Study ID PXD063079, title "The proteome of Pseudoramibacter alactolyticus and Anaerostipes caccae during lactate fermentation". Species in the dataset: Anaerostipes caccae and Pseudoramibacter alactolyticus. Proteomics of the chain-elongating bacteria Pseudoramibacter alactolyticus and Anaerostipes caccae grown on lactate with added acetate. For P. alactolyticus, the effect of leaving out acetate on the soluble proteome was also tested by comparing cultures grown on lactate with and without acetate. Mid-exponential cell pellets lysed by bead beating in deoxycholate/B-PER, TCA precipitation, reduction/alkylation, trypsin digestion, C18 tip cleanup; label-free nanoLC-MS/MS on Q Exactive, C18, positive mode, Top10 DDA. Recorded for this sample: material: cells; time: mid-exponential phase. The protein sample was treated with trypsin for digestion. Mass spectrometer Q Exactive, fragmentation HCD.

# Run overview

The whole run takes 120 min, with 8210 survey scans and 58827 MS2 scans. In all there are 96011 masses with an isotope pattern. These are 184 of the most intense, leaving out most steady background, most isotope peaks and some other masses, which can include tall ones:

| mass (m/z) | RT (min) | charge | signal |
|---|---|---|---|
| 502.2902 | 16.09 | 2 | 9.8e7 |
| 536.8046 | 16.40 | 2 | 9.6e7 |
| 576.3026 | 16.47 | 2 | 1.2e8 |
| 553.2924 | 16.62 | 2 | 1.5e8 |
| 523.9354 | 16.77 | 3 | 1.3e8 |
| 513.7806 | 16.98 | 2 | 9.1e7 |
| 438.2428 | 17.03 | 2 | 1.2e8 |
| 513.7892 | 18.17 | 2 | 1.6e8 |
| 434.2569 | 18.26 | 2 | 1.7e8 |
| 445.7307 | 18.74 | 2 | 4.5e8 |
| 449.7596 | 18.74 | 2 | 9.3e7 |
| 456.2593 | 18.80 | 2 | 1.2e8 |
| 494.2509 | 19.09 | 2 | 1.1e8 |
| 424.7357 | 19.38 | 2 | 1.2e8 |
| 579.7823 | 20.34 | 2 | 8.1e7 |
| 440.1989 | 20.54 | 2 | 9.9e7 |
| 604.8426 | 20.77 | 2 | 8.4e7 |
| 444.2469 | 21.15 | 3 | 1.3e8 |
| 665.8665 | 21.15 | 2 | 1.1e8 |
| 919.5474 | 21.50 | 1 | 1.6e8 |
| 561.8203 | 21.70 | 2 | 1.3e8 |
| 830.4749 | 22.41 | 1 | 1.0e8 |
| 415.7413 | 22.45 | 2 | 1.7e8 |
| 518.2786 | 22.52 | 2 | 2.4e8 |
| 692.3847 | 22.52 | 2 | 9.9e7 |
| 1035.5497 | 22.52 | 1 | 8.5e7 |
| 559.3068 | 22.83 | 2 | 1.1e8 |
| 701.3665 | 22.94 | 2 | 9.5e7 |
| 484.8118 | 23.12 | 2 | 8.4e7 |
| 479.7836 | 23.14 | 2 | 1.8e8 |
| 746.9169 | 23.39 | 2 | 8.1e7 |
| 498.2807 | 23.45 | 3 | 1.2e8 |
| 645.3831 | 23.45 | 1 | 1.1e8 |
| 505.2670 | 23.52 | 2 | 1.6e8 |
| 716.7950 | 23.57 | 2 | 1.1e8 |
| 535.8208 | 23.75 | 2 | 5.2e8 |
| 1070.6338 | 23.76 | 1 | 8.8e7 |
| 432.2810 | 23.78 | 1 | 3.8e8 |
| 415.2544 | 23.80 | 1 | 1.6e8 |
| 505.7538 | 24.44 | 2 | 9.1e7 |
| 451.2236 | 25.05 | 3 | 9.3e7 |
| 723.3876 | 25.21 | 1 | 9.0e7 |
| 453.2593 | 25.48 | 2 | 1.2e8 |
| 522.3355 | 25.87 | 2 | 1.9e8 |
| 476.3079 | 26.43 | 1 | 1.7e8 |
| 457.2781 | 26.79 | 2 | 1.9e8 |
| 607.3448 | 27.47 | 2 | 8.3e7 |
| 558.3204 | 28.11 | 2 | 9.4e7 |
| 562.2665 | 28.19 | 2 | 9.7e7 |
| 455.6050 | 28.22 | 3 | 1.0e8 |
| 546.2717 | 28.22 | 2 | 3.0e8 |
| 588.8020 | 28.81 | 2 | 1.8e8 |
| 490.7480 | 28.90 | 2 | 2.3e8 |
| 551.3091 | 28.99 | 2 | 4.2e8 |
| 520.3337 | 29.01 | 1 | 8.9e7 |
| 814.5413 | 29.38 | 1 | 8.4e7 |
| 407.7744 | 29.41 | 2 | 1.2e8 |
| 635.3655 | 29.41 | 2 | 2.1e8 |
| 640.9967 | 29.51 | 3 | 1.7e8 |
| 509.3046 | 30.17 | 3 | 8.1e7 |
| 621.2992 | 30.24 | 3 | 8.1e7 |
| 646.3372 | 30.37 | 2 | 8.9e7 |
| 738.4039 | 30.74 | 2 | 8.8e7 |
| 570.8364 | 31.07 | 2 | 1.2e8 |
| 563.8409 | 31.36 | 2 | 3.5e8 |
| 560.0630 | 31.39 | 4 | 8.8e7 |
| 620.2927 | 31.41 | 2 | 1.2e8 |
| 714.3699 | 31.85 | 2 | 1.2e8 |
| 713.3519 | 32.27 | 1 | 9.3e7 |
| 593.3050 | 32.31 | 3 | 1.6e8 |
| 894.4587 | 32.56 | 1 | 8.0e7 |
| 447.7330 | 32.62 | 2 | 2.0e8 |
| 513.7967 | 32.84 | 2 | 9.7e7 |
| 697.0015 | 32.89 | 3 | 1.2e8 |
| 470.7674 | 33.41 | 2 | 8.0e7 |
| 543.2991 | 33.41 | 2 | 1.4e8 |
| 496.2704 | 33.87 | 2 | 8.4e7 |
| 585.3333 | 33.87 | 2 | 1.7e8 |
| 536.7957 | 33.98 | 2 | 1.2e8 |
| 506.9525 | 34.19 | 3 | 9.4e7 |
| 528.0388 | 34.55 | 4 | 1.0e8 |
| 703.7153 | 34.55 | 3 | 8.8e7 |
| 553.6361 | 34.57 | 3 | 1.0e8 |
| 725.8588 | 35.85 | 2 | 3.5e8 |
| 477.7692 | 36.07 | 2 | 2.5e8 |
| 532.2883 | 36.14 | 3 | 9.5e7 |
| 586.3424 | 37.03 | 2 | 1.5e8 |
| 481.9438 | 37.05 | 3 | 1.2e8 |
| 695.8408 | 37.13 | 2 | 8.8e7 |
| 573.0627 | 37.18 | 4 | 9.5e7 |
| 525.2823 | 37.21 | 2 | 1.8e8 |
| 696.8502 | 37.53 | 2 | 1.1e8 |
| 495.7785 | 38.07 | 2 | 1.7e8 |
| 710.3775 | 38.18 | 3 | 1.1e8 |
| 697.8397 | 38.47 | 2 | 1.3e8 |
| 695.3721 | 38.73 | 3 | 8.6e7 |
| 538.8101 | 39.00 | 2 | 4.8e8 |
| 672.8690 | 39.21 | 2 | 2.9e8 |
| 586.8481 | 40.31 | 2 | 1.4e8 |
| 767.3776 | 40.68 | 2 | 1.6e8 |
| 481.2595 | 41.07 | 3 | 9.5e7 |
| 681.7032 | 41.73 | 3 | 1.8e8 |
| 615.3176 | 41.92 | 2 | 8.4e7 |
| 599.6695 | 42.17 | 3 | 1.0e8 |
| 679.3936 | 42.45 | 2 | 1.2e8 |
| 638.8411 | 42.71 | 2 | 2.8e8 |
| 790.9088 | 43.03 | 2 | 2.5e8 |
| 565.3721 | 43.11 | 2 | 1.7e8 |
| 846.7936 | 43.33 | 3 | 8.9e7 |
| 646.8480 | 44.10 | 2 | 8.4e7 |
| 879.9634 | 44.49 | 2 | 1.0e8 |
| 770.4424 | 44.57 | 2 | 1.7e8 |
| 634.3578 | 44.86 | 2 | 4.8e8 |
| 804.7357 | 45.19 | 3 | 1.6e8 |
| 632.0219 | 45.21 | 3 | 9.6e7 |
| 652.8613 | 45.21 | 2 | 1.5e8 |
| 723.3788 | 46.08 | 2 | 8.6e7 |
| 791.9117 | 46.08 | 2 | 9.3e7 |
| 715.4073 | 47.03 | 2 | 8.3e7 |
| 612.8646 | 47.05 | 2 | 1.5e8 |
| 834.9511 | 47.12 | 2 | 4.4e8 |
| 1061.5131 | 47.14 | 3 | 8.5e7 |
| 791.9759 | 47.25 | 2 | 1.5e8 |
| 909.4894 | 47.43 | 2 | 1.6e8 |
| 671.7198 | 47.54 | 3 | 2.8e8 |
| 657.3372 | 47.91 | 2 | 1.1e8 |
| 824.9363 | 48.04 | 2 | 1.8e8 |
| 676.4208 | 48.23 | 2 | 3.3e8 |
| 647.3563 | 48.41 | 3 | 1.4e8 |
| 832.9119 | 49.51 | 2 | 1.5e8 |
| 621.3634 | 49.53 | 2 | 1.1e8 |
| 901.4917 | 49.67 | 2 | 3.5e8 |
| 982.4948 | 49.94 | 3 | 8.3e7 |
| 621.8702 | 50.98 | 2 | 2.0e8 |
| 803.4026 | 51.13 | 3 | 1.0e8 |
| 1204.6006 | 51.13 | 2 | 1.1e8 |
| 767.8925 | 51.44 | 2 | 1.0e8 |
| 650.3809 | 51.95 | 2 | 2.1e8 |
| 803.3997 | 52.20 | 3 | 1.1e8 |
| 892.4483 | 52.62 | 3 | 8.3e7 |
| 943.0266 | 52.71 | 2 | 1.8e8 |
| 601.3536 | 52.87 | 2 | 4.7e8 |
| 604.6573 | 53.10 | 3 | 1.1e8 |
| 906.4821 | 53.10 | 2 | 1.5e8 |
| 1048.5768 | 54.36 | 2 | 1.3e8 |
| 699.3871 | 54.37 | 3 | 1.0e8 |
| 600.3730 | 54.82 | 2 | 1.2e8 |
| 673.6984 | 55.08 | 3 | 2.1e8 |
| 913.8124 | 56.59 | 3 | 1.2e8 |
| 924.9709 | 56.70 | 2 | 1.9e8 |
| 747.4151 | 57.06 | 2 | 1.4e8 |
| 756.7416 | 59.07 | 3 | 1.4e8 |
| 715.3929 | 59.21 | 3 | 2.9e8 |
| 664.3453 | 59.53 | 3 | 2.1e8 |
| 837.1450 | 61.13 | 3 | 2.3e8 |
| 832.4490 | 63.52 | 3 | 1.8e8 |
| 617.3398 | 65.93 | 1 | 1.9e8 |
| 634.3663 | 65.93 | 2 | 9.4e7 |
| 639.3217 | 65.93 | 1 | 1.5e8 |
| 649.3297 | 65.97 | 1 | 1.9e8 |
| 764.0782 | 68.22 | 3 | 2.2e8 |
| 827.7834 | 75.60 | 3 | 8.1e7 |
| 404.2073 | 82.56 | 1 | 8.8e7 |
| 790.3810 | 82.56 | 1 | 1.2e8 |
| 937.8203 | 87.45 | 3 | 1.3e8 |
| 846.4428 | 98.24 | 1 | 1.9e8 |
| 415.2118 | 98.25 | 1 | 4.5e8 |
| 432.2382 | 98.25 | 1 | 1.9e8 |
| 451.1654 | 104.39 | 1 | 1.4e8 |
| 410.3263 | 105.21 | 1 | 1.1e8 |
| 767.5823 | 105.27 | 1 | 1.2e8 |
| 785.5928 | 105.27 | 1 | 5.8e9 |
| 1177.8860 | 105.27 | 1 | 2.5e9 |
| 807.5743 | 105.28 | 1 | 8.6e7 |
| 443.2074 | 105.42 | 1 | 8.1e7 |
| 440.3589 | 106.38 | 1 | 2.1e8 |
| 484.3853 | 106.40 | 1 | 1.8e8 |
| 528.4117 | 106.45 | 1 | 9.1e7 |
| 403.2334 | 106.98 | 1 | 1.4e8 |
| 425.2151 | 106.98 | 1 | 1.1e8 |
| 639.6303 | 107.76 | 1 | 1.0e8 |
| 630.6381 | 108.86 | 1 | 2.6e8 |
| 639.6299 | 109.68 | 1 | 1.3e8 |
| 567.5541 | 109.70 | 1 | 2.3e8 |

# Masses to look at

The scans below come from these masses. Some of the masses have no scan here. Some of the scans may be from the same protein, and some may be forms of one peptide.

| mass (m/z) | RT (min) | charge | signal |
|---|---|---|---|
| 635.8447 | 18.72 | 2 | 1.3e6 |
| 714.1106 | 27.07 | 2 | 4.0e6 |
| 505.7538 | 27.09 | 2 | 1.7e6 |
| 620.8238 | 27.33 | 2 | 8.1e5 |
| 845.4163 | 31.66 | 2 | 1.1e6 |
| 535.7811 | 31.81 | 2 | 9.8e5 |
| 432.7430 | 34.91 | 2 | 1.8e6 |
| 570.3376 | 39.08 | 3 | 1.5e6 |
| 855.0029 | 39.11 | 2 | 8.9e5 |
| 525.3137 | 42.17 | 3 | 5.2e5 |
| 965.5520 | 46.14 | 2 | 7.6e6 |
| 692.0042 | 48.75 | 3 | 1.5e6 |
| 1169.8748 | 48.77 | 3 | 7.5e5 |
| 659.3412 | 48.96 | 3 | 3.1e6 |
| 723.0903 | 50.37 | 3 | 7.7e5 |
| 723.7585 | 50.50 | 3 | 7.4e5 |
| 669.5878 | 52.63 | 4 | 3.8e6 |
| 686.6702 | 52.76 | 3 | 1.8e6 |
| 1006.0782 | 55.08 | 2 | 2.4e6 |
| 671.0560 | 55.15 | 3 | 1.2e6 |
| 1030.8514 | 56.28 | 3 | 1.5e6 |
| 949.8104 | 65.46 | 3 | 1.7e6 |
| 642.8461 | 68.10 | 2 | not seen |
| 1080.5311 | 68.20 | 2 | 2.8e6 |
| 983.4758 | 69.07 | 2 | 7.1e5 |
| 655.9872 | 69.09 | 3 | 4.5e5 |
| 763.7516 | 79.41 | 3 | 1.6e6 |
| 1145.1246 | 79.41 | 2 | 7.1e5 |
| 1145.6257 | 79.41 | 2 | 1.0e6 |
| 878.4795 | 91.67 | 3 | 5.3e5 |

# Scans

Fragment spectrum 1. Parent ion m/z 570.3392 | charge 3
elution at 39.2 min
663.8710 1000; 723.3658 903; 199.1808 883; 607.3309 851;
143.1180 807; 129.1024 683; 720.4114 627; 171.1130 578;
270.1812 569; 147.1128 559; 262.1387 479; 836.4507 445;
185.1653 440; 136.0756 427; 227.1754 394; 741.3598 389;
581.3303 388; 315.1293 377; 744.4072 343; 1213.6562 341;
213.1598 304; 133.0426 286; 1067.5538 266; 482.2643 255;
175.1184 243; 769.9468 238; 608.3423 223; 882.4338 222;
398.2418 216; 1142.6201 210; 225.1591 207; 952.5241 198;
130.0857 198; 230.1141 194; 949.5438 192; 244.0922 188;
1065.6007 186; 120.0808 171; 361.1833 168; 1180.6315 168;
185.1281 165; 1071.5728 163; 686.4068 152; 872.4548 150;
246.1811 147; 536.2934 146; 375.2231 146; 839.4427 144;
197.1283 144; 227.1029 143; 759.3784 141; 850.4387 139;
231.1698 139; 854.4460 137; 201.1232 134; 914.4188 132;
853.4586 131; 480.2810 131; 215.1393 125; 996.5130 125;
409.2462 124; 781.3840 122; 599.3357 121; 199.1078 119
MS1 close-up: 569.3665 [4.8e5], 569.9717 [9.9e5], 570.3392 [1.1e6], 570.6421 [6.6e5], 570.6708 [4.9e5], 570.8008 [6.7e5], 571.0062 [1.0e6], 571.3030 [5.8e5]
Interpretation: GLVILAATNRPEVLDK
Confidence: 99%
Competing matches: -
Source protein: ATP-dependent zinc metalloprotease FtsH (ftsH, B0MH96, Anaerostipes caccae)
Peak annotations:
m/z 663.8710: y12++
m/z 607.3309: y11++
m/z 143.1180: a2+
m/z 129.1024: y1-H2O+
m/z 720.4114: y13++
m/z 171.1130: b2+
m/z 270.1812: b3+
m/z 147.1128: y1+
m/z 262.1387: y2+
m/z 1213.6562: y11+
m/z 769.9468: y14++
m/z 1142.6201: y10+
m/z 952.5241: y8-H2O+
m/z 130.0857: y1-NH3+
m/z 1071.5728: y9+
m/z 536.2934: y9++
m/z 375.2231: y3+
Likely also present: ELKEVC(cam)LLDQAYVK (3+, m/z 569.97): y2+ 246.1811, y3+ 409.2462, y4+ 480.2810, b5+ 599.3357, y5+ 608.3423, y6+ 723.3658, y7+ 836.4507, b7+ 872.4548

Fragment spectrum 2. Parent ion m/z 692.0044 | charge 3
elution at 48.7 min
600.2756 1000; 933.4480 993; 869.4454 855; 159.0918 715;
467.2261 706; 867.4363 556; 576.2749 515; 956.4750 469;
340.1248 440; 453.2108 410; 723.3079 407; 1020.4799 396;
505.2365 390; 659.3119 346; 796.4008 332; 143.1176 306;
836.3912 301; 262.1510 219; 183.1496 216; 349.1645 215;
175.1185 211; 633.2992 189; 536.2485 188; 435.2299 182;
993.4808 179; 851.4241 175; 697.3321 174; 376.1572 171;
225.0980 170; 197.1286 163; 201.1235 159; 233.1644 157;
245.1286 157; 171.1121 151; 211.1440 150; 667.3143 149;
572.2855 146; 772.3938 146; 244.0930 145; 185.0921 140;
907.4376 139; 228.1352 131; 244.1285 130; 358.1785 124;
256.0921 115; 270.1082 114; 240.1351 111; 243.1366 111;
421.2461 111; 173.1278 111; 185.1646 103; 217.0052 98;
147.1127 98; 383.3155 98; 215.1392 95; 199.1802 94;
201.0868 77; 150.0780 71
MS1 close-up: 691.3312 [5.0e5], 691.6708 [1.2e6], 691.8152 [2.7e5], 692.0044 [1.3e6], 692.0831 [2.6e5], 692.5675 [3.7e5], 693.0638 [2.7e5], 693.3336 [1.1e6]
Interpretation: SHDIFPVAWSPLM(ox)AGGESR isolated at M+1
Confidence: 99%
Competing matches: -
Source protein: Oxidoreductase, aldo/keto reductase family protein (ANACAC_03167, B0MGT0, Anaerostipes caccae)
Peak annotations:
m/z 600.2756: b5+
m/z 933.4480: y9+
m/z 869.4454: y9-CH4SO+
m/z 159.0918: Imm-W
m/z 467.2261: y9++
m/z 867.4363: b8+
m/z 576.2749: y6+
m/z 956.4750: y10-CH4SO+
m/z 340.1248: b3+
m/z 453.2108: b4+
m/z 723.3079: y7+
m/z 1020.4799: y10+
m/z 505.2365: y5+
m/z 659.3119: y7-CH4SO+
m/z 796.4008: b7+
m/z 143.1176: int VA-CO
m/z 836.3912: y8+
m/z 262.1510: y2+
m/z 183.1496: int PL-CO
m/z 349.1645: b6++
m/z 175.1185: y1+
m/z 435.2299: y9-CH4SO++
m/z 993.4808: y18++
m/z 697.3321: b6+
m/z 225.0980: b2+
m/z 197.1286: int PV
m/z 245.1286: y2-NH3+
m/z 171.1121: int VA
m/z 211.1440: int PL
m/z 572.2855: a5+
m/z 772.3938: y8-CH4SO+
m/z 244.0930: int GGE
m/z 185.0921: int SP
m/z 358.1785: int PLM(ox)

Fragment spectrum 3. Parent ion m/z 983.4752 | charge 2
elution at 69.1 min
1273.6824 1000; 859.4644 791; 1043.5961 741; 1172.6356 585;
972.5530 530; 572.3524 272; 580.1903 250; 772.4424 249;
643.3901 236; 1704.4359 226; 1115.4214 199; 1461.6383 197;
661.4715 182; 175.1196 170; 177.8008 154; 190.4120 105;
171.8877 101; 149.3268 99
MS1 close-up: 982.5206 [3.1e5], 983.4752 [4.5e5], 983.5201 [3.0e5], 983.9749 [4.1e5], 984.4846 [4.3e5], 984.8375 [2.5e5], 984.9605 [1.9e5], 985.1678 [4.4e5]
Interpretation: DSFDDLTEALSEAGLLNR
Confidence: 99%
Competing matches: -
Source protein: 3-dehydroquinate synthase (aroB, B0M9S9, Anaerostipes caccae)
Peak annotations:
m/z 1273.6824: y12+
m/z 859.4644: y8+
m/z 1043.5961: y10+
m/z 1172.6356: y11+
m/z 972.5530: y9+
m/z 572.3524: y5+
m/z 580.1903: b5+
m/z 772.4424: y7+
m/z 643.3901: y6+
m/z 175.1196: y1+

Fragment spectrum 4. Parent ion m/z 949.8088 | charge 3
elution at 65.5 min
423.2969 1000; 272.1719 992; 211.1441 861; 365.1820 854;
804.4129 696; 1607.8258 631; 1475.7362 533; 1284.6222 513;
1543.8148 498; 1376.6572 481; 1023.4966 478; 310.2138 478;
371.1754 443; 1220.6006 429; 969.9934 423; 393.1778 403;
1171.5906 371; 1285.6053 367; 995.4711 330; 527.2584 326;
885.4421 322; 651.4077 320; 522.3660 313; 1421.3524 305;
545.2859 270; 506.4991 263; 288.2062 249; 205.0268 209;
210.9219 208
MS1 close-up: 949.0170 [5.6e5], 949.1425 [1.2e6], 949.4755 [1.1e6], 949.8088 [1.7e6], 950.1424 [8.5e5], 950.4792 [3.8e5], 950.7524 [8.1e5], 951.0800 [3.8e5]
Interpretation: TSGFIGTMLGIC(cam)PLLNM(ox)DSEGHLIPR isolated at M+2
Confidence: 55%
Competing matches: TSGFIGTMLGIC(cam)PLLNMDSEGH(ox)LIPR isolated at M+2 - 5%
Source protein: EDD domain protein, DegV family (ANACAC_00893, B0MBV3, Anaerostipes caccae), if the peptide is right
Peak annotations, taking the likeliest candidate:
m/z 272.1719: y2+
m/z 365.1820: a4+
m/z 804.4129: y14++
m/z 1607.8258: y14+
m/z 1543.8148: b15-H2O+
m/z 371.1754: int IC(cam)P
m/z 1220.6006: y11-CH4SO+
m/z 393.1778: b4+

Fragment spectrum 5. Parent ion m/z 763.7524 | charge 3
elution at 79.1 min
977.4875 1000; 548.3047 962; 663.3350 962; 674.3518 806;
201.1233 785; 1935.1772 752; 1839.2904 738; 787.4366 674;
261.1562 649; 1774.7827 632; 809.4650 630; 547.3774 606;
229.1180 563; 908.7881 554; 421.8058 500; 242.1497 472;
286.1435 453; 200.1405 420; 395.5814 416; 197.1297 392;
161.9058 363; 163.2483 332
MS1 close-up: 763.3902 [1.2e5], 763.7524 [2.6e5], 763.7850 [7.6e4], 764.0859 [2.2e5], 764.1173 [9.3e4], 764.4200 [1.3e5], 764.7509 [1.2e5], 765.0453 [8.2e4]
Interpretation: GIDFIQIPTTLLSQVDSSIGGK
Confidence: 90%
Competing matches: -
Source protein: 3-dehydroquinate synthase (aroB, B0M9S9, Anaerostipes caccae)
Peak annotations:
m/z 977.4875: y10+
m/z 548.3047: y6+
m/z 663.3350: y7+
m/z 674.3518: b6+
m/z 201.1233: int LS
m/z 787.4366: b7+
m/z 261.1562: y3+
m/z 229.1180: int ID
m/z 242.1497: int IQ
m/z 286.1435: b3+

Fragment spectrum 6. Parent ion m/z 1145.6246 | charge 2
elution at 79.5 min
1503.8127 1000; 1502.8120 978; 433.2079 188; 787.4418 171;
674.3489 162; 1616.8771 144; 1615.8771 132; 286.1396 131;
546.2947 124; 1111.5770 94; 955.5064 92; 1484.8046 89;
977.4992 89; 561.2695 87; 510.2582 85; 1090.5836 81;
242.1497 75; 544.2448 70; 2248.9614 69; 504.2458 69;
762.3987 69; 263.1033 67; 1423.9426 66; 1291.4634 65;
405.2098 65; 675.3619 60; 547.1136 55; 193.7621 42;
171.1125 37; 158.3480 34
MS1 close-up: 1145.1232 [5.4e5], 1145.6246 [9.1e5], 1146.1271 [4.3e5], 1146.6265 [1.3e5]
Interpretation: GIDFIQIPTTLLSQVDSSIGGK isolated at M+1
Confidence: 90%
Competing matches: -
Source protein: 3-dehydroquinate synthase (aroB, B0M9S9, Anaerostipes caccae)
Peak annotations:
m/z 1503.8127: y15+ M+1
m/z 1502.8120: y15+
m/z 433.2079: b4+
m/z 787.4418: b7+
m/z 674.3489: b6+
m/z 1616.8771: y16+ M+1
m/z 1615.8771: y16+
m/z 286.1396: b3+
m/z 546.2947: b5+
m/z 1484.8046: y15-H2O+
m/z 977.4992: y10+
m/z 1090.5836: y11+
m/z 242.1497: int IQ
m/z 504.2458: int DFIQ
m/z 762.3987: y8+
m/z 263.1033: int DF
m/z 405.2098: a4+
m/z 171.1125: b2+

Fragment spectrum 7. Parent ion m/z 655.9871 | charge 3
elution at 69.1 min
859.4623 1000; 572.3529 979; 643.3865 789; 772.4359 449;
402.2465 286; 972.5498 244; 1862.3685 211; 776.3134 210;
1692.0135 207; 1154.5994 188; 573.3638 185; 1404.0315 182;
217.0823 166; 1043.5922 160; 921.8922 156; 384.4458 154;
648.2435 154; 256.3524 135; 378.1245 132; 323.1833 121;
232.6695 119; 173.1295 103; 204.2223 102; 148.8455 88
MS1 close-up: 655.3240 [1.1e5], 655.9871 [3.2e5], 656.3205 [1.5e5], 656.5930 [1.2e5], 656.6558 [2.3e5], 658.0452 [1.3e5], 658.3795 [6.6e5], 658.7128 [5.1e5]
Same neutral mass as scan 3, at another charge and at about the same time. Shared peaks include that scan's y5+, y6+, y7+, y8+, y9+ and y10+.
Interpretation: DSFDDLTEALSEAGLLNR
Confidence: 90%
Competing matches: -
Source protein: 3-dehydroquinate synthase (aroB, B0M9S9, Anaerostipes caccae)
Peak annotations:
m/z 859.4623: y8+
m/z 572.3529: y5+
m/z 643.3865: y6+
m/z 772.4359: y7+
m/z 402.2465: y3+
m/z 972.5498: y9+
m/z 776.3134: b7-H2O+
m/z 1154.5994: y11-H2O+
m/z 217.0823: int SE
m/z 1043.5922: y10+

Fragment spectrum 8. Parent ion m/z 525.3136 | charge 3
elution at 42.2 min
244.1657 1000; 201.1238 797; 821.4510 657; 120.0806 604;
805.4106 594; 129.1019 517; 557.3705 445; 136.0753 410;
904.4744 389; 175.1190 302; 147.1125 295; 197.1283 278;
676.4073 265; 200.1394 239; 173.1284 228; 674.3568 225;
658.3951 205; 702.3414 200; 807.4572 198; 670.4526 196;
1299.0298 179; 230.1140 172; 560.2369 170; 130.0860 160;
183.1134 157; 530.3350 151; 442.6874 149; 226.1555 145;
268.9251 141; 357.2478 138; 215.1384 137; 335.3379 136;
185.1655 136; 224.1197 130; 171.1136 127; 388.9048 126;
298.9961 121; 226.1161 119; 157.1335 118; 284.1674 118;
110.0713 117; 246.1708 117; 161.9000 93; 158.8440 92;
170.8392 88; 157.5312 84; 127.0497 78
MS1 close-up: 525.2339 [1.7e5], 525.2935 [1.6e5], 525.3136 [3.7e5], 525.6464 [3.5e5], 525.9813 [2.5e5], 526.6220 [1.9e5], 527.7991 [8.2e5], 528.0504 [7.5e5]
Interpretation: KVVFESDVITVIPK
Confidence: 90%
Competing matches: -
Source protein: ATP-dependent zinc metalloprotease FtsH (ftsH, B0MH96, Anaerostipes caccae)
Peak annotations:
m/z 244.1657: y2+
m/z 120.0806: Imm-F
m/z 805.4106: b7+
m/z 129.1019: y1-H2O+
m/z 557.3705: y5+
m/z 904.4744: b8+
m/z 147.1125: y1+
m/z 670.4526: y6+
m/z 130.0860: y1-NH3+
m/z 226.1555: y2-H2O+
m/z 357.2478: y3+

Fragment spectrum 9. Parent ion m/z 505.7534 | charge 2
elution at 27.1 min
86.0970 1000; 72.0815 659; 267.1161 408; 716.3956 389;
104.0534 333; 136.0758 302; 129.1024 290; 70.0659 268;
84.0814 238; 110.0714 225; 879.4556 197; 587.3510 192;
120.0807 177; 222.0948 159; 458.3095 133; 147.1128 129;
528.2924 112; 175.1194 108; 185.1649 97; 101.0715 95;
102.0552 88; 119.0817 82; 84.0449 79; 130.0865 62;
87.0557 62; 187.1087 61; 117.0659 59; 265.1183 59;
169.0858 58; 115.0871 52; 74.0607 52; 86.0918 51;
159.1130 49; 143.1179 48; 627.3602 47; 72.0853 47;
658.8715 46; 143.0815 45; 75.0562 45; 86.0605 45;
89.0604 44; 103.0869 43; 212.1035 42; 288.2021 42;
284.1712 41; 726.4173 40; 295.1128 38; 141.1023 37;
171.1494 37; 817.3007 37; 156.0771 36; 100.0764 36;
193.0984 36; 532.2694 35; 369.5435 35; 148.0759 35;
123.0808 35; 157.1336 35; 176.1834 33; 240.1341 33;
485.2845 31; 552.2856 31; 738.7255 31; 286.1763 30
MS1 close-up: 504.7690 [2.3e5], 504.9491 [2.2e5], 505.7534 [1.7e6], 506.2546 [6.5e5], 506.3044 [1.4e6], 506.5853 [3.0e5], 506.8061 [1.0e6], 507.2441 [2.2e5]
Interpretation: MYEEGLLR
Confidence: 99%
Competing matches: -
Source protein: Oxidoreductase, aldo/keto reductase family protein (ANACAC_03167, B0MGT0, Anaerostipes caccae)
Peak annotations:
m/z 86.0970: Imm-L/I
m/z 267.1161: a2+
m/z 716.3956: y6+
m/z 104.0534: Imm-M
m/z 136.0758: Imm-Y
m/z 879.4556: y7+
m/z 587.3510: y5+
m/z 458.3095: y4+
m/z 175.1194: y1+
m/z 102.0552: Imm-E
m/z 84.0449: Imm-E-H2O
m/z 288.2021: y2+
m/z 295.1128: b2+

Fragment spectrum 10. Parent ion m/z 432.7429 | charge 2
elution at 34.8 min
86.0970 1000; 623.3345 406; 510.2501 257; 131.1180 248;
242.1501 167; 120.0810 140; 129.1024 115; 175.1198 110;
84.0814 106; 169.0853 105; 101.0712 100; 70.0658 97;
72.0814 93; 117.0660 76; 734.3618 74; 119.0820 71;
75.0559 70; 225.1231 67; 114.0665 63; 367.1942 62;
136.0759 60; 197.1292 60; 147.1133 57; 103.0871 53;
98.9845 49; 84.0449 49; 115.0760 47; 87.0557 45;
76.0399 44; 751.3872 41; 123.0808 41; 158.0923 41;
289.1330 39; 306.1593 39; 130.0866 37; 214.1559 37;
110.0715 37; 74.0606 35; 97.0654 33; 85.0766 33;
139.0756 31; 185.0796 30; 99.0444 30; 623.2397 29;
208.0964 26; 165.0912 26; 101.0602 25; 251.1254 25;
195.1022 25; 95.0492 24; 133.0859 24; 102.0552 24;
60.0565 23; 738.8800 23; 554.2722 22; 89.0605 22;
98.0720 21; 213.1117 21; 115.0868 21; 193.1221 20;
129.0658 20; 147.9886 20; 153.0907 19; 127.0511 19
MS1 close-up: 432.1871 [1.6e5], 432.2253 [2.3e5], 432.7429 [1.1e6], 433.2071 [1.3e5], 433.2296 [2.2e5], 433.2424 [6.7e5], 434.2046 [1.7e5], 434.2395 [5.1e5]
Interpretation: LQIGFMR
Confidence: 95%
Competing matches: -
Source protein: Oxidoreductase, NAD-binding domain protein (ANACAC_00517, B0MAE2, Anaerostipes caccae)
Peak annotations:
m/z 86.0970: Imm-L/I
m/z 623.3345: y5+
m/z 510.2501: y4+
m/z 242.1501: b2+
m/z 120.0810: Imm-F
m/z 175.1198: y1+
m/z 101.0712: Imm-Q
m/z 734.3618: y6-NH3+
m/z 225.1231: b2-NH3+
m/z 84.0449: Imm-Q-NH3
m/z 751.3872: y6+
m/z 158.0923: y1-NH3+
m/z 289.1330: y2-NH3+
m/z 306.1593: y2+
m/z 214.1559: a2+

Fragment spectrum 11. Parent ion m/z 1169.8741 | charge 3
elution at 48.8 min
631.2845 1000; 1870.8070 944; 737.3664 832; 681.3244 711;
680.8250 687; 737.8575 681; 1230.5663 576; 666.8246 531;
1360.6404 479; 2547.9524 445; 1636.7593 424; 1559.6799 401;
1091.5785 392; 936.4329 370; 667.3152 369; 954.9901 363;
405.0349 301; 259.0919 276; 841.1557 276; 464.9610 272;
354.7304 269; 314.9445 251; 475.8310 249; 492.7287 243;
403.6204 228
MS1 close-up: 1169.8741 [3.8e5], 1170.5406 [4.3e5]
Interpretation: AIC(cam)HELDHLDGVLYPDVAEEPVRDVEEEEE isolated at M+1
Confidence: 60%
Competing matches: -
Source protein: Peptide deformylase (def, B0MGA2, Anaerostipes caccae), if the peptide is right
Peak annotations:
m/z 631.2845: b11++
m/z 1870.8070: y16+
m/z 737.3664: b13++
m/z 681.3244: b12++ M+1
m/z 680.8250: b12++
m/z 1230.5663: y10+
m/z 1360.6404: b12+
m/z 1636.7593: b14+
m/z 1559.6799: y13+
m/z 259.0919: y2-H2O+

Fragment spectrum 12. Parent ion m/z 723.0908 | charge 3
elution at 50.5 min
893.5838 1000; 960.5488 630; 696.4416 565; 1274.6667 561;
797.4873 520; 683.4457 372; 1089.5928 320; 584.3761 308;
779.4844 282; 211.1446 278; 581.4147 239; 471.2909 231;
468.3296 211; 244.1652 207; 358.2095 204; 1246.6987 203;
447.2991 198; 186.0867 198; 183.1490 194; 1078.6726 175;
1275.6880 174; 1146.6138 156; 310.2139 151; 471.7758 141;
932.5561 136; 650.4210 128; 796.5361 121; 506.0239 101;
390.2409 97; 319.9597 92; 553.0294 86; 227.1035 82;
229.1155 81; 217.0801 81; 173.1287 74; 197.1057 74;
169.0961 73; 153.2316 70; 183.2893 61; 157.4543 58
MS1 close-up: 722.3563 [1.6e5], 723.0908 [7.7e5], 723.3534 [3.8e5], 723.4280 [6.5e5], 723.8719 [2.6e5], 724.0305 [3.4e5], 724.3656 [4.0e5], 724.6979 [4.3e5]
Interpretation: RLVVIDTYEGQPLVLINPK
Confidence: 99%
Competing matches: -
Source protein: Peptide deformylase (def, B0MGA2, Anaerostipes caccae)
Peak annotations:
m/z 893.5838: y8+
m/z 960.5488: b8+
m/z 696.4416: b6+
m/z 1274.6667: b11+
m/z 797.4873: b7+
m/z 683.4457: y6+
m/z 1089.5928: b9+
m/z 584.3761: y5+
m/z 779.4844: b7-H2O+
m/z 211.1446: int PL
m/z 581.4147: b5+
m/z 471.2909: y4+
m/z 468.3296: b4+
m/z 244.1652: y2+
m/z 358.2095: y3+
m/z 447.2991: y8++
m/z 186.0867: int GQ
m/z 183.1490: int PL-CO
m/z 1078.6726: y10+
m/z 1146.6138: b10+
m/z 310.2139: int PLV
m/z 471.7758: b8-H2O++
m/z 932.5561: a8+
m/z 650.4210: int PLVLIN
m/z 796.5361: y7+
m/z 390.2409: b7-H2O++
m/z 217.0801: int DT

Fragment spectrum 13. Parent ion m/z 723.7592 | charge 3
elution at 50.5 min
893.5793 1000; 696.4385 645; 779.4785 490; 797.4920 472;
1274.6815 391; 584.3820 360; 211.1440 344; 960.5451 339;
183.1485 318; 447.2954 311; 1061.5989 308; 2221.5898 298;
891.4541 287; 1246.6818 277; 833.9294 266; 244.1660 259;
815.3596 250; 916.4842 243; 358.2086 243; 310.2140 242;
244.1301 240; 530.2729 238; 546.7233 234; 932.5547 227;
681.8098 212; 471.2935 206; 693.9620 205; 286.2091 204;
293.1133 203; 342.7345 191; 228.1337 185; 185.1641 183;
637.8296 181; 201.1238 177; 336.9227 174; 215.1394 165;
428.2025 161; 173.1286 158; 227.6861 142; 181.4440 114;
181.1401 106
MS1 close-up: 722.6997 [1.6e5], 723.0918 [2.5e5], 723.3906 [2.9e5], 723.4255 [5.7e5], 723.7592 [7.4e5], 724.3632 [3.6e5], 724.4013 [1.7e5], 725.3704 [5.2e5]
Interpretation: RLVVIDTYEGQPLVLINPK isolated at M+2
Confidence: 90%
Competing matches: -
Source protein: Peptide deformylase (def, B0MGA2, Anaerostipes caccae)
Peak annotations:
m/z 893.5793: y8+
m/z 696.4385: b6+
m/z 779.4785: b7-H2O+
m/z 797.4920: b7+
m/z 1274.6815: b11+
m/z 584.3820: y5+
m/z 211.1440: int PL
m/z 960.5451: b8+
m/z 183.1485: int PL-CO
m/z 447.2954: y8++
m/z 1246.6818: a11+
m/z 244.1660: y2+
m/z 358.2086: y3+
m/z 310.2140: int PLV
m/z 932.5547: a8+
m/z 471.2935: y4+
m/z 293.1133: int YE
m/z 228.1337: int IN
m/z 637.8296: b11++

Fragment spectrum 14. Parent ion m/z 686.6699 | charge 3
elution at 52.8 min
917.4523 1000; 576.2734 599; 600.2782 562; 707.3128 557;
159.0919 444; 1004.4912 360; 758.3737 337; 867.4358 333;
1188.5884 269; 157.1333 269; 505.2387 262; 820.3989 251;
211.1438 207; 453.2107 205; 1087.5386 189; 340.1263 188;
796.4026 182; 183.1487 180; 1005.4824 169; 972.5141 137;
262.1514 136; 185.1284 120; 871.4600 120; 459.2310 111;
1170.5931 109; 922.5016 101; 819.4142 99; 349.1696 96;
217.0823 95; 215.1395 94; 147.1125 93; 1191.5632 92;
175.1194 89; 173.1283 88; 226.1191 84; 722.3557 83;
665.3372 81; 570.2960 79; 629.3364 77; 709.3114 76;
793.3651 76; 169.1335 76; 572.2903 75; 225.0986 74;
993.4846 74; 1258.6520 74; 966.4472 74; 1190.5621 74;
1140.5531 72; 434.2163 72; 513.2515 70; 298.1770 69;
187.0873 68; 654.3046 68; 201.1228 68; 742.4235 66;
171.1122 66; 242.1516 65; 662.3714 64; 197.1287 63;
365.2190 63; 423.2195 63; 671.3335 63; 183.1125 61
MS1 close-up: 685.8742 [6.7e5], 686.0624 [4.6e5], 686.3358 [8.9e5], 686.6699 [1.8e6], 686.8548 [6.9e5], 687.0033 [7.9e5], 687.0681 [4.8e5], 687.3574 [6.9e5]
Interpretation: SHDIFPVAWSPLMAGGESR isolated at M+1
Confidence: 99%
Competing matches: -
Source protein: Oxidoreductase, aldo/keto reductase family protein (ANACAC_03167, B0MGT0, Anaerostipes caccae)
Peak annotations:
m/z 917.4523: y9+
m/z 576.2734: y6+
m/z 600.2782: b5+
m/z 707.3128: y7+
m/z 159.0919: Imm-W
m/z 1004.4912: y10+
m/z 867.4358: b8+
m/z 505.2387: y5+
m/z 820.3989: y8+
m/z 211.1438: int PL
m/z 453.2107: b4+
m/z 340.1263: b3+
m/z 796.4026: b7+
m/z 183.1487: int PL-CO
m/z 262.1514: y2+
m/z 459.2310: y9++
m/z 349.1696: b6++
m/z 217.0823: int ES
m/z 1191.5632: y11+ M+1
m/z 175.1194: y1+
m/z 169.1335: int PV-CO
m/z 225.0986: b2+
m/z 1190.5621: y11+
m/z 1140.5531: b10+
m/z 434.2163: b8++
m/z 298.1770: int SPL
m/z 171.1122: int VA
m/z 197.1287: int PV

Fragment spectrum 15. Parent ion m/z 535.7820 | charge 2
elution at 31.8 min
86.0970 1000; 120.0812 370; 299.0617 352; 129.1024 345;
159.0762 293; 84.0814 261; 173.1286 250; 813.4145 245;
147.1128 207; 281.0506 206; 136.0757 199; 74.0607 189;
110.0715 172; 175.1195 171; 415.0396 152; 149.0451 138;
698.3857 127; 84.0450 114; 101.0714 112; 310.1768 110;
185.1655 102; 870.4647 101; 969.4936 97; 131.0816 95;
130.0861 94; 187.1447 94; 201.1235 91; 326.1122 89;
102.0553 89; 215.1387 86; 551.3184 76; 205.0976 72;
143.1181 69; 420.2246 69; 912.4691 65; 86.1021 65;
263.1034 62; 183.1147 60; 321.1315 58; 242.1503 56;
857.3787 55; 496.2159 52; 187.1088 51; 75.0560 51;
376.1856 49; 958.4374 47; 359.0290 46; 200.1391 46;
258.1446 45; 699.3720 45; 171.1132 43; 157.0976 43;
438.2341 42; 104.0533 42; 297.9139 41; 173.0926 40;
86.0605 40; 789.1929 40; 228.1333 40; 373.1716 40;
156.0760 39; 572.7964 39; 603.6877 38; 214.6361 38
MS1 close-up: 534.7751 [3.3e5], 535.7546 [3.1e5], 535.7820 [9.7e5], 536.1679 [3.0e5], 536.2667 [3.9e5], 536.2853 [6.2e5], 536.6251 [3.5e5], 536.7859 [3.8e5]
Interpretation: TGVDFIQYK
Confidence: 99%
Competing matches: -
Source protein: 3-dehydroquinate synthase (aroB, B0M9S9, Anaerostipes caccae)
Peak annotations:
m/z 86.0970: Imm-L/I
m/z 120.0812: Imm-F
m/z 129.1024: y1-H2O+
m/z 159.0762: b2+
m/z 84.0814: Imm-K-NH3
m/z 813.4145: y6+
m/z 147.1128: y1+
m/z 136.0757: Imm-Y
m/z 74.0607: a1+
m/z 698.3857: y5+
m/z 84.0450: Imm-Q-NH3
m/z 101.0714: Imm-Q
m/z 310.1768: y2+
m/z 131.0816: a2+
m/z 130.0861: y1-NH3+
m/z 551.3184: y4+
m/z 420.2246: y3-H2O+
m/z 263.1034: int DF
m/z 242.1503: int IQ
m/z 376.1856: int DFI
m/z 258.1446: b3+
m/z 157.0976: int GV
m/z 438.2341: y3+
m/z 373.1716: b4+

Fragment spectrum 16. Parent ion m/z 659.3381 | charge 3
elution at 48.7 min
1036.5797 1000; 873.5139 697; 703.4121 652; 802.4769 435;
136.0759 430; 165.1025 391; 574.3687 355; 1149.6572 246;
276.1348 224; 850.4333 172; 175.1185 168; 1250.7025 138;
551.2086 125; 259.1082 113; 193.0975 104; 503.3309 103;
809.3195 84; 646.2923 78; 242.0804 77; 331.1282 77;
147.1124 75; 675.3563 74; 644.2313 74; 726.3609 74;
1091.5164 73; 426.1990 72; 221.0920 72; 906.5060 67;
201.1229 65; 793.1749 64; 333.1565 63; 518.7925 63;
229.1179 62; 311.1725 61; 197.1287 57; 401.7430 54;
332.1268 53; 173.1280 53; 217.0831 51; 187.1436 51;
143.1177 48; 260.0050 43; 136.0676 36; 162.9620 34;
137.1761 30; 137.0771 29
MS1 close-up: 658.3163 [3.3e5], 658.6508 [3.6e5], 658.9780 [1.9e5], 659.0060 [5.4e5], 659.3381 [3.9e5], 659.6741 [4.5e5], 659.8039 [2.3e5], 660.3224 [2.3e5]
Interpretation: FQGYDNTLYAVEASLKR isolated at M+1
Confidence: 99%
Competing matches: -
Source protein: Oxidoreductase, aldo/keto reductase family protein (ANACAC_03167, B0MGT0, Anaerostipes caccae)
Peak annotations:
m/z 1036.5797: y9+
m/z 873.5139: y8+
m/z 703.4121: y6+
m/z 802.4769: y7+
m/z 136.0759: Imm-Y
m/z 574.3687: y5+
m/z 1149.6572: y10+
m/z 276.1348: b2+
m/z 850.4333: y15++
m/z 175.1185: y1+
m/z 1250.7025: y11+
m/z 259.1082: b2-NH3+
m/z 193.0975: int GY-CO
m/z 503.3309: y4+
m/z 809.3195: b7-NH3+
m/z 221.0920: int GY
m/z 201.1229: int SL
m/z 333.1565: b3+
m/z 518.7925: y9++
m/z 229.1179: int VE
m/z 401.7430: y7++
m/z 173.1280: int SL-CO

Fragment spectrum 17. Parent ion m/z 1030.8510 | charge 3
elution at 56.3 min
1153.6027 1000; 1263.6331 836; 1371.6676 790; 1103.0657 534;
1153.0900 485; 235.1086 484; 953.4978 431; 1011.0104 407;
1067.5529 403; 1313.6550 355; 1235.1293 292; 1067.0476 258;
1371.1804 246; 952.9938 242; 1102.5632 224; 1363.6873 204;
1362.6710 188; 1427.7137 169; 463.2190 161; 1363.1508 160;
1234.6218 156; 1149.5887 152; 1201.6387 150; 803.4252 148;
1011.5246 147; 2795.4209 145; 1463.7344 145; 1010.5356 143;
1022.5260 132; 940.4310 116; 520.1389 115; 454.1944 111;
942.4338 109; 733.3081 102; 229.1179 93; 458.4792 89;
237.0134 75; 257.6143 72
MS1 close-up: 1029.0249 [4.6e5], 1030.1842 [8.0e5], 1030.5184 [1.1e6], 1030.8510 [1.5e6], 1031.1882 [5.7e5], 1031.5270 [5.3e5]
Interpretation: YALDTGYTAIDTAQVYLNEEAVGEGIRR isolated at M+2
Confidence: 90%
Competing matches: -
Source protein: Oxidoreductase, aldo/keto reductase family protein (ANACAC_03167, B0MGT0, Anaerostipes caccae)
Peak annotations:
m/z 1103.0657: y20++ M+1
m/z 1153.0900: y21++
m/z 235.1086: b2+
m/z 953.4978: y17++ M+1
m/z 1067.5529: y19++ M+1
m/z 1313.6550: y24++
m/z 1235.1293: y22++ M+1
m/z 1067.0476: y19++
m/z 1371.1804: y25++
m/z 952.9938: y17++
m/z 1102.5632: y20++
m/z 1427.7137: y26++
m/z 463.2190: b4+
m/z 1234.6218: y22++

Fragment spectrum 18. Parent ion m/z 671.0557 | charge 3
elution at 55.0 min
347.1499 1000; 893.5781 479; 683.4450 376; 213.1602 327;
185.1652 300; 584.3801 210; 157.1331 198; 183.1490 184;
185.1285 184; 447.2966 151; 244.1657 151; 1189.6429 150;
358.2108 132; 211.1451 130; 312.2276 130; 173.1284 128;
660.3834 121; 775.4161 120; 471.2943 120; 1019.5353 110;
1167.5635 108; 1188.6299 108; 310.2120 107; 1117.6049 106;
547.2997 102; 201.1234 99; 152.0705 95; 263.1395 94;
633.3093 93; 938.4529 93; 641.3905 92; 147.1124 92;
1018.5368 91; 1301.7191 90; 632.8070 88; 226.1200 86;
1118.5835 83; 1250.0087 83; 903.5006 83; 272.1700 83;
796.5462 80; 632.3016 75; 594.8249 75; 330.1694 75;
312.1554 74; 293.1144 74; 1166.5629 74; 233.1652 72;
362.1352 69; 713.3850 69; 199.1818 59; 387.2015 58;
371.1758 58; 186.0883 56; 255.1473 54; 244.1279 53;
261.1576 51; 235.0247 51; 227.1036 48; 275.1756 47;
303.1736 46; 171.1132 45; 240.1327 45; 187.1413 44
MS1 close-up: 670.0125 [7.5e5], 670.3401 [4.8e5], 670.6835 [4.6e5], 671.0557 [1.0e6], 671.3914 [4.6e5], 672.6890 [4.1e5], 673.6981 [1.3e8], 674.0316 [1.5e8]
Against scan 12, the neutral mass is about 156.11 Da lighter. The peaks in common include that scan's y2+, y3+, y4+, y5+, y6+, y8+ and y8++. Shifted by that mass: scan 12's b4+ to 312.2276 (b3+ here), b7+ to 641.3905 (b6+ here), b11+ to 1118.5835 (b10+ here).
Interpretation: LVVIDTYEGQPLVLINPK
Confidence: 99%
Competing matches: -
Source protein: Peptide deformylase (def, B0MGA2, Anaerostipes caccae)
Peak annotations:
m/z 893.5781: y8+
m/z 683.4450: y6+
m/z 213.1602: b2+
m/z 185.1652: a2+
m/z 584.3801: y5+
m/z 447.2966: y8++
m/z 244.1657: y2+
m/z 358.2108: y3+
m/z 312.2276: b3+
m/z 471.2943: y4+
m/z 310.2120: int PLV
m/z 641.3905: b6+
m/z 147.1124: y1+
m/z 1118.5835: b10+
m/z 330.1694: int IDT
m/z 312.1554: int IDT-H2O

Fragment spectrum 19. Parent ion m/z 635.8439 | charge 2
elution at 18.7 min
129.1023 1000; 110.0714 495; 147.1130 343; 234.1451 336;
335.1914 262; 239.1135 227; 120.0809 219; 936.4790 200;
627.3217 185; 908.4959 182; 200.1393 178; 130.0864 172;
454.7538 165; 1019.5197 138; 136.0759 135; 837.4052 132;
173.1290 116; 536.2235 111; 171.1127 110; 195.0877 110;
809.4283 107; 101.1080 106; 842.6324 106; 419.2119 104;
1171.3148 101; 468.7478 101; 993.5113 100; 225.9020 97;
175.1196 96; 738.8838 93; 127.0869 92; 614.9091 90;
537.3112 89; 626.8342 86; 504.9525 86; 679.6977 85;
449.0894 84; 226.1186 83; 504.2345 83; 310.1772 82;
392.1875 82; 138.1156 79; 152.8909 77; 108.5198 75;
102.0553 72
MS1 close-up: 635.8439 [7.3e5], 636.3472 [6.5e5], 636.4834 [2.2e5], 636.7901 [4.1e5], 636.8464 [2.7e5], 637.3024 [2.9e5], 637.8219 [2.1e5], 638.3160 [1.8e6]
Interpretation: KREEFFVTSK
Confidence: 70%
Competing matches: -
Source protein: Oxidoreductase, aldo/keto reductase family protein (ANACAC_03167, B0MGT0, Anaerostipes caccae), if the peptide is right
Peak annotations:
m/z 129.1023: y1-H2O+
m/z 147.1130: y1+
m/z 234.1451: y2+
m/z 335.1914: y3+
m/z 120.0809: Imm-F
m/z 936.4790: b7+
m/z 627.3217: parent-NH3++
m/z 908.4959: a7+
m/z 130.0864: y1-NH3+
m/z 1019.5197: b8-H2O+
m/z 101.1080: a1+
m/z 419.2119: b6++
m/z 468.7478: b7++
m/z 626.8342: parent-H2O++
m/z 102.0553: Imm-E

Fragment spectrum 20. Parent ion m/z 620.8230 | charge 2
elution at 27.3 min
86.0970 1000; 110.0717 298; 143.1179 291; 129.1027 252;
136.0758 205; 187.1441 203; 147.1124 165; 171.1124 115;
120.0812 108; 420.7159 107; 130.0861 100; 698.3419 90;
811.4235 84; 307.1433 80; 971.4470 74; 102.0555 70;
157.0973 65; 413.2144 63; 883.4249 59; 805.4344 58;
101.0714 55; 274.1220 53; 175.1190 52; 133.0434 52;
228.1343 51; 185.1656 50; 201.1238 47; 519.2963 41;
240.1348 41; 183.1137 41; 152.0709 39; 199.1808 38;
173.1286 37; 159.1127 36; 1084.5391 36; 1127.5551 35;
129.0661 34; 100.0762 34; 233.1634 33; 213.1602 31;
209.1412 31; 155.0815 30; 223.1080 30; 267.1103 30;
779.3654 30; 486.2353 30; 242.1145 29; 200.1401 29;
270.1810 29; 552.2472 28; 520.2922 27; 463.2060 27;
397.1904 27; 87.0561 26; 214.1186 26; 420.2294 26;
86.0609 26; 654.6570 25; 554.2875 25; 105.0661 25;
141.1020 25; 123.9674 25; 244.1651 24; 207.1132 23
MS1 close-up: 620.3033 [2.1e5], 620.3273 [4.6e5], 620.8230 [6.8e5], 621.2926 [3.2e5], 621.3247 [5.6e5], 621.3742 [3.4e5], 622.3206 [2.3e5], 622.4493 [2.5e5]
Interpretation: GVIC(cam)LGDIHEK
Confidence: 99%
Competing matches: -
Source protein: Oxidoreductase, NAD-binding domain protein (ANACAC_00517, B0MAE2, Anaerostipes caccae)
Peak annotations:
m/z 86.0970: Imm-L/I
m/z 110.0717: Imm-H
m/z 143.1179: int LG-CO
m/z 129.1027: a2+
m/z 147.1124: y1+
m/z 171.1124: int LG
m/z 130.0861: y1-NH3+
m/z 698.3419: y6+
m/z 811.4235: y7+
m/z 971.4470: y8+
m/z 102.0555: Imm-E
m/z 157.0973: b2+
m/z 413.2144: y3+
m/z 274.1220: int IC(cam)
m/z 133.0434: Imm-C(cam)
m/z 185.1656: int VI-CO
m/z 1084.5391: y9+
m/z 213.1602: int VI
m/z 267.1103: int HE
m/z 486.2353: y8++
m/z 270.1810: b3+

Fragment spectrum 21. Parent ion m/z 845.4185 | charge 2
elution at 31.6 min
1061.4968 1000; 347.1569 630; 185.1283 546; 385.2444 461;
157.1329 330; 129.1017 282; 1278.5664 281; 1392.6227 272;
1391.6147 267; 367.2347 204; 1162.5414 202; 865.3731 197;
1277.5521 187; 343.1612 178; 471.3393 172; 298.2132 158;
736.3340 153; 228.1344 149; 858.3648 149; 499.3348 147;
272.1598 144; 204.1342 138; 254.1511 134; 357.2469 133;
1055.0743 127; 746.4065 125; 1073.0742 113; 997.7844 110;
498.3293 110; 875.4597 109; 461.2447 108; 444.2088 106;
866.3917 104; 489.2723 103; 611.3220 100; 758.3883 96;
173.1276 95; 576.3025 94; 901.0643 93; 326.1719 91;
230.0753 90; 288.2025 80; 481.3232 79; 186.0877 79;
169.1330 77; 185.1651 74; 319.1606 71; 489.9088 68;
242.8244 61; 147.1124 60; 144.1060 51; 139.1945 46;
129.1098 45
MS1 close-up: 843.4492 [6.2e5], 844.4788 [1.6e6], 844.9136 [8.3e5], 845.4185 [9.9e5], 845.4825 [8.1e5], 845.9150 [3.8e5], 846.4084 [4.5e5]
Interpretation: AILNDTPVEC(cam)SGLDGK isolated at M+1
Confidence: 99%
Competing matches: -
Source protein: Oxidoreductase, NAD-binding domain protein (ANACAC_00517, B0MAE2, Anaerostipes caccae)
Peak annotations:
m/z 1061.4968: y10+
m/z 185.1283: b2+
m/z 157.1329: a2+
m/z 129.1017: y1-H2O+
m/z 1278.5664: y12+ M+1
m/z 1392.6227: y13+ M+1
m/z 1391.6147: y13+
m/z 1162.5414: y11+
m/z 865.3731: y8+
m/z 1277.5521: y12+
m/z 343.1612: int LND
m/z 298.2132: b3+
m/z 736.3340: y7+
m/z 204.1342: y2+
m/z 444.2088: int LNDT
m/z 489.2723: y5+
m/z 576.3025: y6+
m/z 326.1719: int PVE
m/z 319.1606: y3+
m/z 147.1124: y1+

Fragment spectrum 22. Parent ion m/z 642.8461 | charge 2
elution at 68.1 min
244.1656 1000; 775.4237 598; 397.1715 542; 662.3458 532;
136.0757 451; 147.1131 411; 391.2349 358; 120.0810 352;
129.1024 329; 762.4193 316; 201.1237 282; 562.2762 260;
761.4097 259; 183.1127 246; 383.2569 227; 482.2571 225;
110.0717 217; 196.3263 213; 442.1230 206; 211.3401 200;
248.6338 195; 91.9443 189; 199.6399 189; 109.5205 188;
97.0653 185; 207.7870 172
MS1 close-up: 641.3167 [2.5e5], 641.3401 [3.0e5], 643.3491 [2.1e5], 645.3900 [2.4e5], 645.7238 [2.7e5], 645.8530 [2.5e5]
Interpretation: (pyro)-QVADLIEAAFPK
Confidence: 99%
Competing matches: -
Source protein: EDD domain protein, DegV family (ANACAC_00893, B0MBV3, Anaerostipes caccae)
Peak annotations:
m/z 244.1656: y2+
m/z 775.4237: y7+
m/z 397.1715: b4+
m/z 662.3458: y6+
m/z 147.1131: y1+
m/z 391.2349: y3+
m/z 120.0810: Imm-F
m/z 129.1024: y1-H2O+
m/z 183.1127: a2+

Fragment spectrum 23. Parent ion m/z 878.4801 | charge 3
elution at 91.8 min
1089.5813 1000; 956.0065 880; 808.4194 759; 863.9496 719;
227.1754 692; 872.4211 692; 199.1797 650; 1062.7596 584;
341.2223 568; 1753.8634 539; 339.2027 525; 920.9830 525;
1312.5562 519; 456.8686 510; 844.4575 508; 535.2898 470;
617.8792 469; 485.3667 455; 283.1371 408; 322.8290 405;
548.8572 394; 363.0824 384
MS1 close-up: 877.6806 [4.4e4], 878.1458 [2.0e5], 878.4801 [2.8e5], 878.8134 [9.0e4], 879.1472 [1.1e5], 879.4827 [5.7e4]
Interpretation: LLNNPAVAIGQLTNELVHLAEM(ox)AGK isolated at M+1
Confidence: 80%
Competing matches: LLNNPAVAIGQLTNELVH(ox)LAEMAGK isolated at M+1 - 10%
Source protein: Na/Pi-cotransporter II-like protein (HMP0721_0276, E6ME43, Pseudoramibacter alactolyticus)
Peak annotations, taking the likeliest candidate:
m/z 1089.5813: y21++
m/z 956.0065: y18++
m/z 863.9496: y16++
m/z 227.1754: b2+
m/z 872.4211: y8+
m/z 199.1797: a2+
m/z 341.2223: b3+
m/z 339.2027: int PAVA
m/z 535.2898: b5-NH3+

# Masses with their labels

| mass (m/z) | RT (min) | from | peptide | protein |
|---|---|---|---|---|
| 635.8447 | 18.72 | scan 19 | KREEFFVTSK (uncertain) | Oxidoreductase, aldo/keto reductase family protein (B0MGT0), if the peptide is right |
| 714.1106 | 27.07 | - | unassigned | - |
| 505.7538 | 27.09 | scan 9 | MYEEGLLR | Oxidoreductase, aldo/keto reductase family protein (B0MGT0) |
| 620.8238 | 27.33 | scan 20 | GVIC(cam)LGDIHEK | Oxidoreductase, NAD-binding domain protein (B0MAE2) |
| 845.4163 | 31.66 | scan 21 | AILNDTPVEC(cam)SGLDGK isolated at M+1 | Oxidoreductase, NAD-binding domain protein (B0MAE2) |
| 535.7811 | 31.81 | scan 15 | TGVDFIQYK | aroB |
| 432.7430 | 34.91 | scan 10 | LQIGFMR | Oxidoreductase, NAD-binding domain protein (B0MAE2) |
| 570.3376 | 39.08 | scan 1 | GLVILAATNRPEVLDK | ftsH |
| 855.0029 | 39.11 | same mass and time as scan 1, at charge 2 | GLVILAATNRPEVLDK | ftsH |
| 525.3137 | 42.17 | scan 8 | KVVFESDVITVIPK | ftsH |
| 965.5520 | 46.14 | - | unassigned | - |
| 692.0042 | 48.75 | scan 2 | SHDIFPVAWSPLM(ox)AGGESR isolated at M+1 | Oxidoreductase, aldo/keto reductase family protein (B0MGT0) |
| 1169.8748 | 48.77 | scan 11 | AIC(cam)HELDHLDGVLYPDVAEEPVRDVEEEEE isolated at M+1 (uncertain) | def, if the peptide is right |
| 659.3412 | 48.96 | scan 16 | FQGYDNTLYAVEASLKR isolated at M+1 | Oxidoreductase, aldo/keto reductase family protein (B0MGT0) |
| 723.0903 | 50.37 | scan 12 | RLVVIDTYEGQPLVLINPK | def |
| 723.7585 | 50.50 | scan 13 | RLVVIDTYEGQPLVLINPK isolated at M+2 | def |
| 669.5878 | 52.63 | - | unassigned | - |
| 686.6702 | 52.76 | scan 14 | SHDIFPVAWSPLMAGGESR isolated at M+1 | Oxidoreductase, aldo/keto reductase family protein (B0MGT0) |
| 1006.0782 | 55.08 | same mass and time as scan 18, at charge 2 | LVVIDTYEGQPLVLINPK | def |
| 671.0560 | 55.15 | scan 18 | LVVIDTYEGQPLVLINPK | def |
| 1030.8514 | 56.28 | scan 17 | YALDTGYTAIDTAQVYLNEEAVGEGIRR isolated at M+2 | Oxidoreductase, aldo/keto reductase family protein (B0MGT0) |
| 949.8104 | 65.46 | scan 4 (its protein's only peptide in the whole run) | TSGFIGTMLGIC(cam)PLLNM(ox)DSEGHLIPR isolated at M+2 (uncertain) | EDD domain protein, DegV family (B0MBV3), if the peptide is right (rests on one peptide) |
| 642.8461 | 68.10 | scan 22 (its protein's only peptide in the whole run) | (pyro)-QVADLIEAAFPK | EDD domain protein, DegV family (B0MBV3) (rests on one peptide) |
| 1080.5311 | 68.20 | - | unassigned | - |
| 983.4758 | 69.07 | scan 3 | DSFDDLTEALSEAGLLNR | aroB |
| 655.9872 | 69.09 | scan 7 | DSFDDLTEALSEAGLLNR | aroB |
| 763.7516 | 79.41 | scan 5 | GIDFIQIPTTLLSQVDSSIGGK | aroB |
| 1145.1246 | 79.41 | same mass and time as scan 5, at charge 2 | GIDFIQIPTTLLSQVDSSIGGK | aroB |
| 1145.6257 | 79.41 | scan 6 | GIDFIQIPTTLLSQVDSSIGGK isolated at M+1 | aroB |
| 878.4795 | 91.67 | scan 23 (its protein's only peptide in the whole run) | LLNNPAVAIGQLTNELVHLAEM(ox)AGK isolated at M+1 (site uncertain) | Na/Pi-cotransporter II-like protein (E6ME43) (rests on one peptide) |

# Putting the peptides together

- Scans 1 and 8: 2 peptides of ATP-dependent zinc metalloprotease FtsH (ftsH, B0MH96, Anaerostipes caccae). These scans cover residues 75-88 and 321-336 of its 663 residues.
- Scans 2, 9, 14, 16 and 17: 4 peptides of Oxidoreductase, aldo/keto reductase family protein (ANACAC_03167, B0MGT0, Anaerostipes caccae). These scans cover residues 34-61, 79-95, 124-131 and 176-194 of its 314 residues. Scan 19 may belong here too.
- Scans 3, 5, 6, 7 and 15: 3 peptides of 3-dehydroquinate synthase (aroB, B0M9S9, Anaerostipes caccae). These scans cover residues 23-40 and 126-156 of its 364 residues.
- Scans 10, 20 and 21: 3 peptides of Oxidoreductase, NAD-binding domain protein (ANACAC_00517, B0MAE2, Anaerostipes caccae). These scans cover residues 120-126, 254-264 and 301-316 of its 337 residues.
- Scans 12, 13 and 18: 2 peptides of Peptide deformylase (def, B0MGA2, Anaerostipes caccae). These scans cover residues 57-75 of its 157 residues. Scan 11 may belong here too.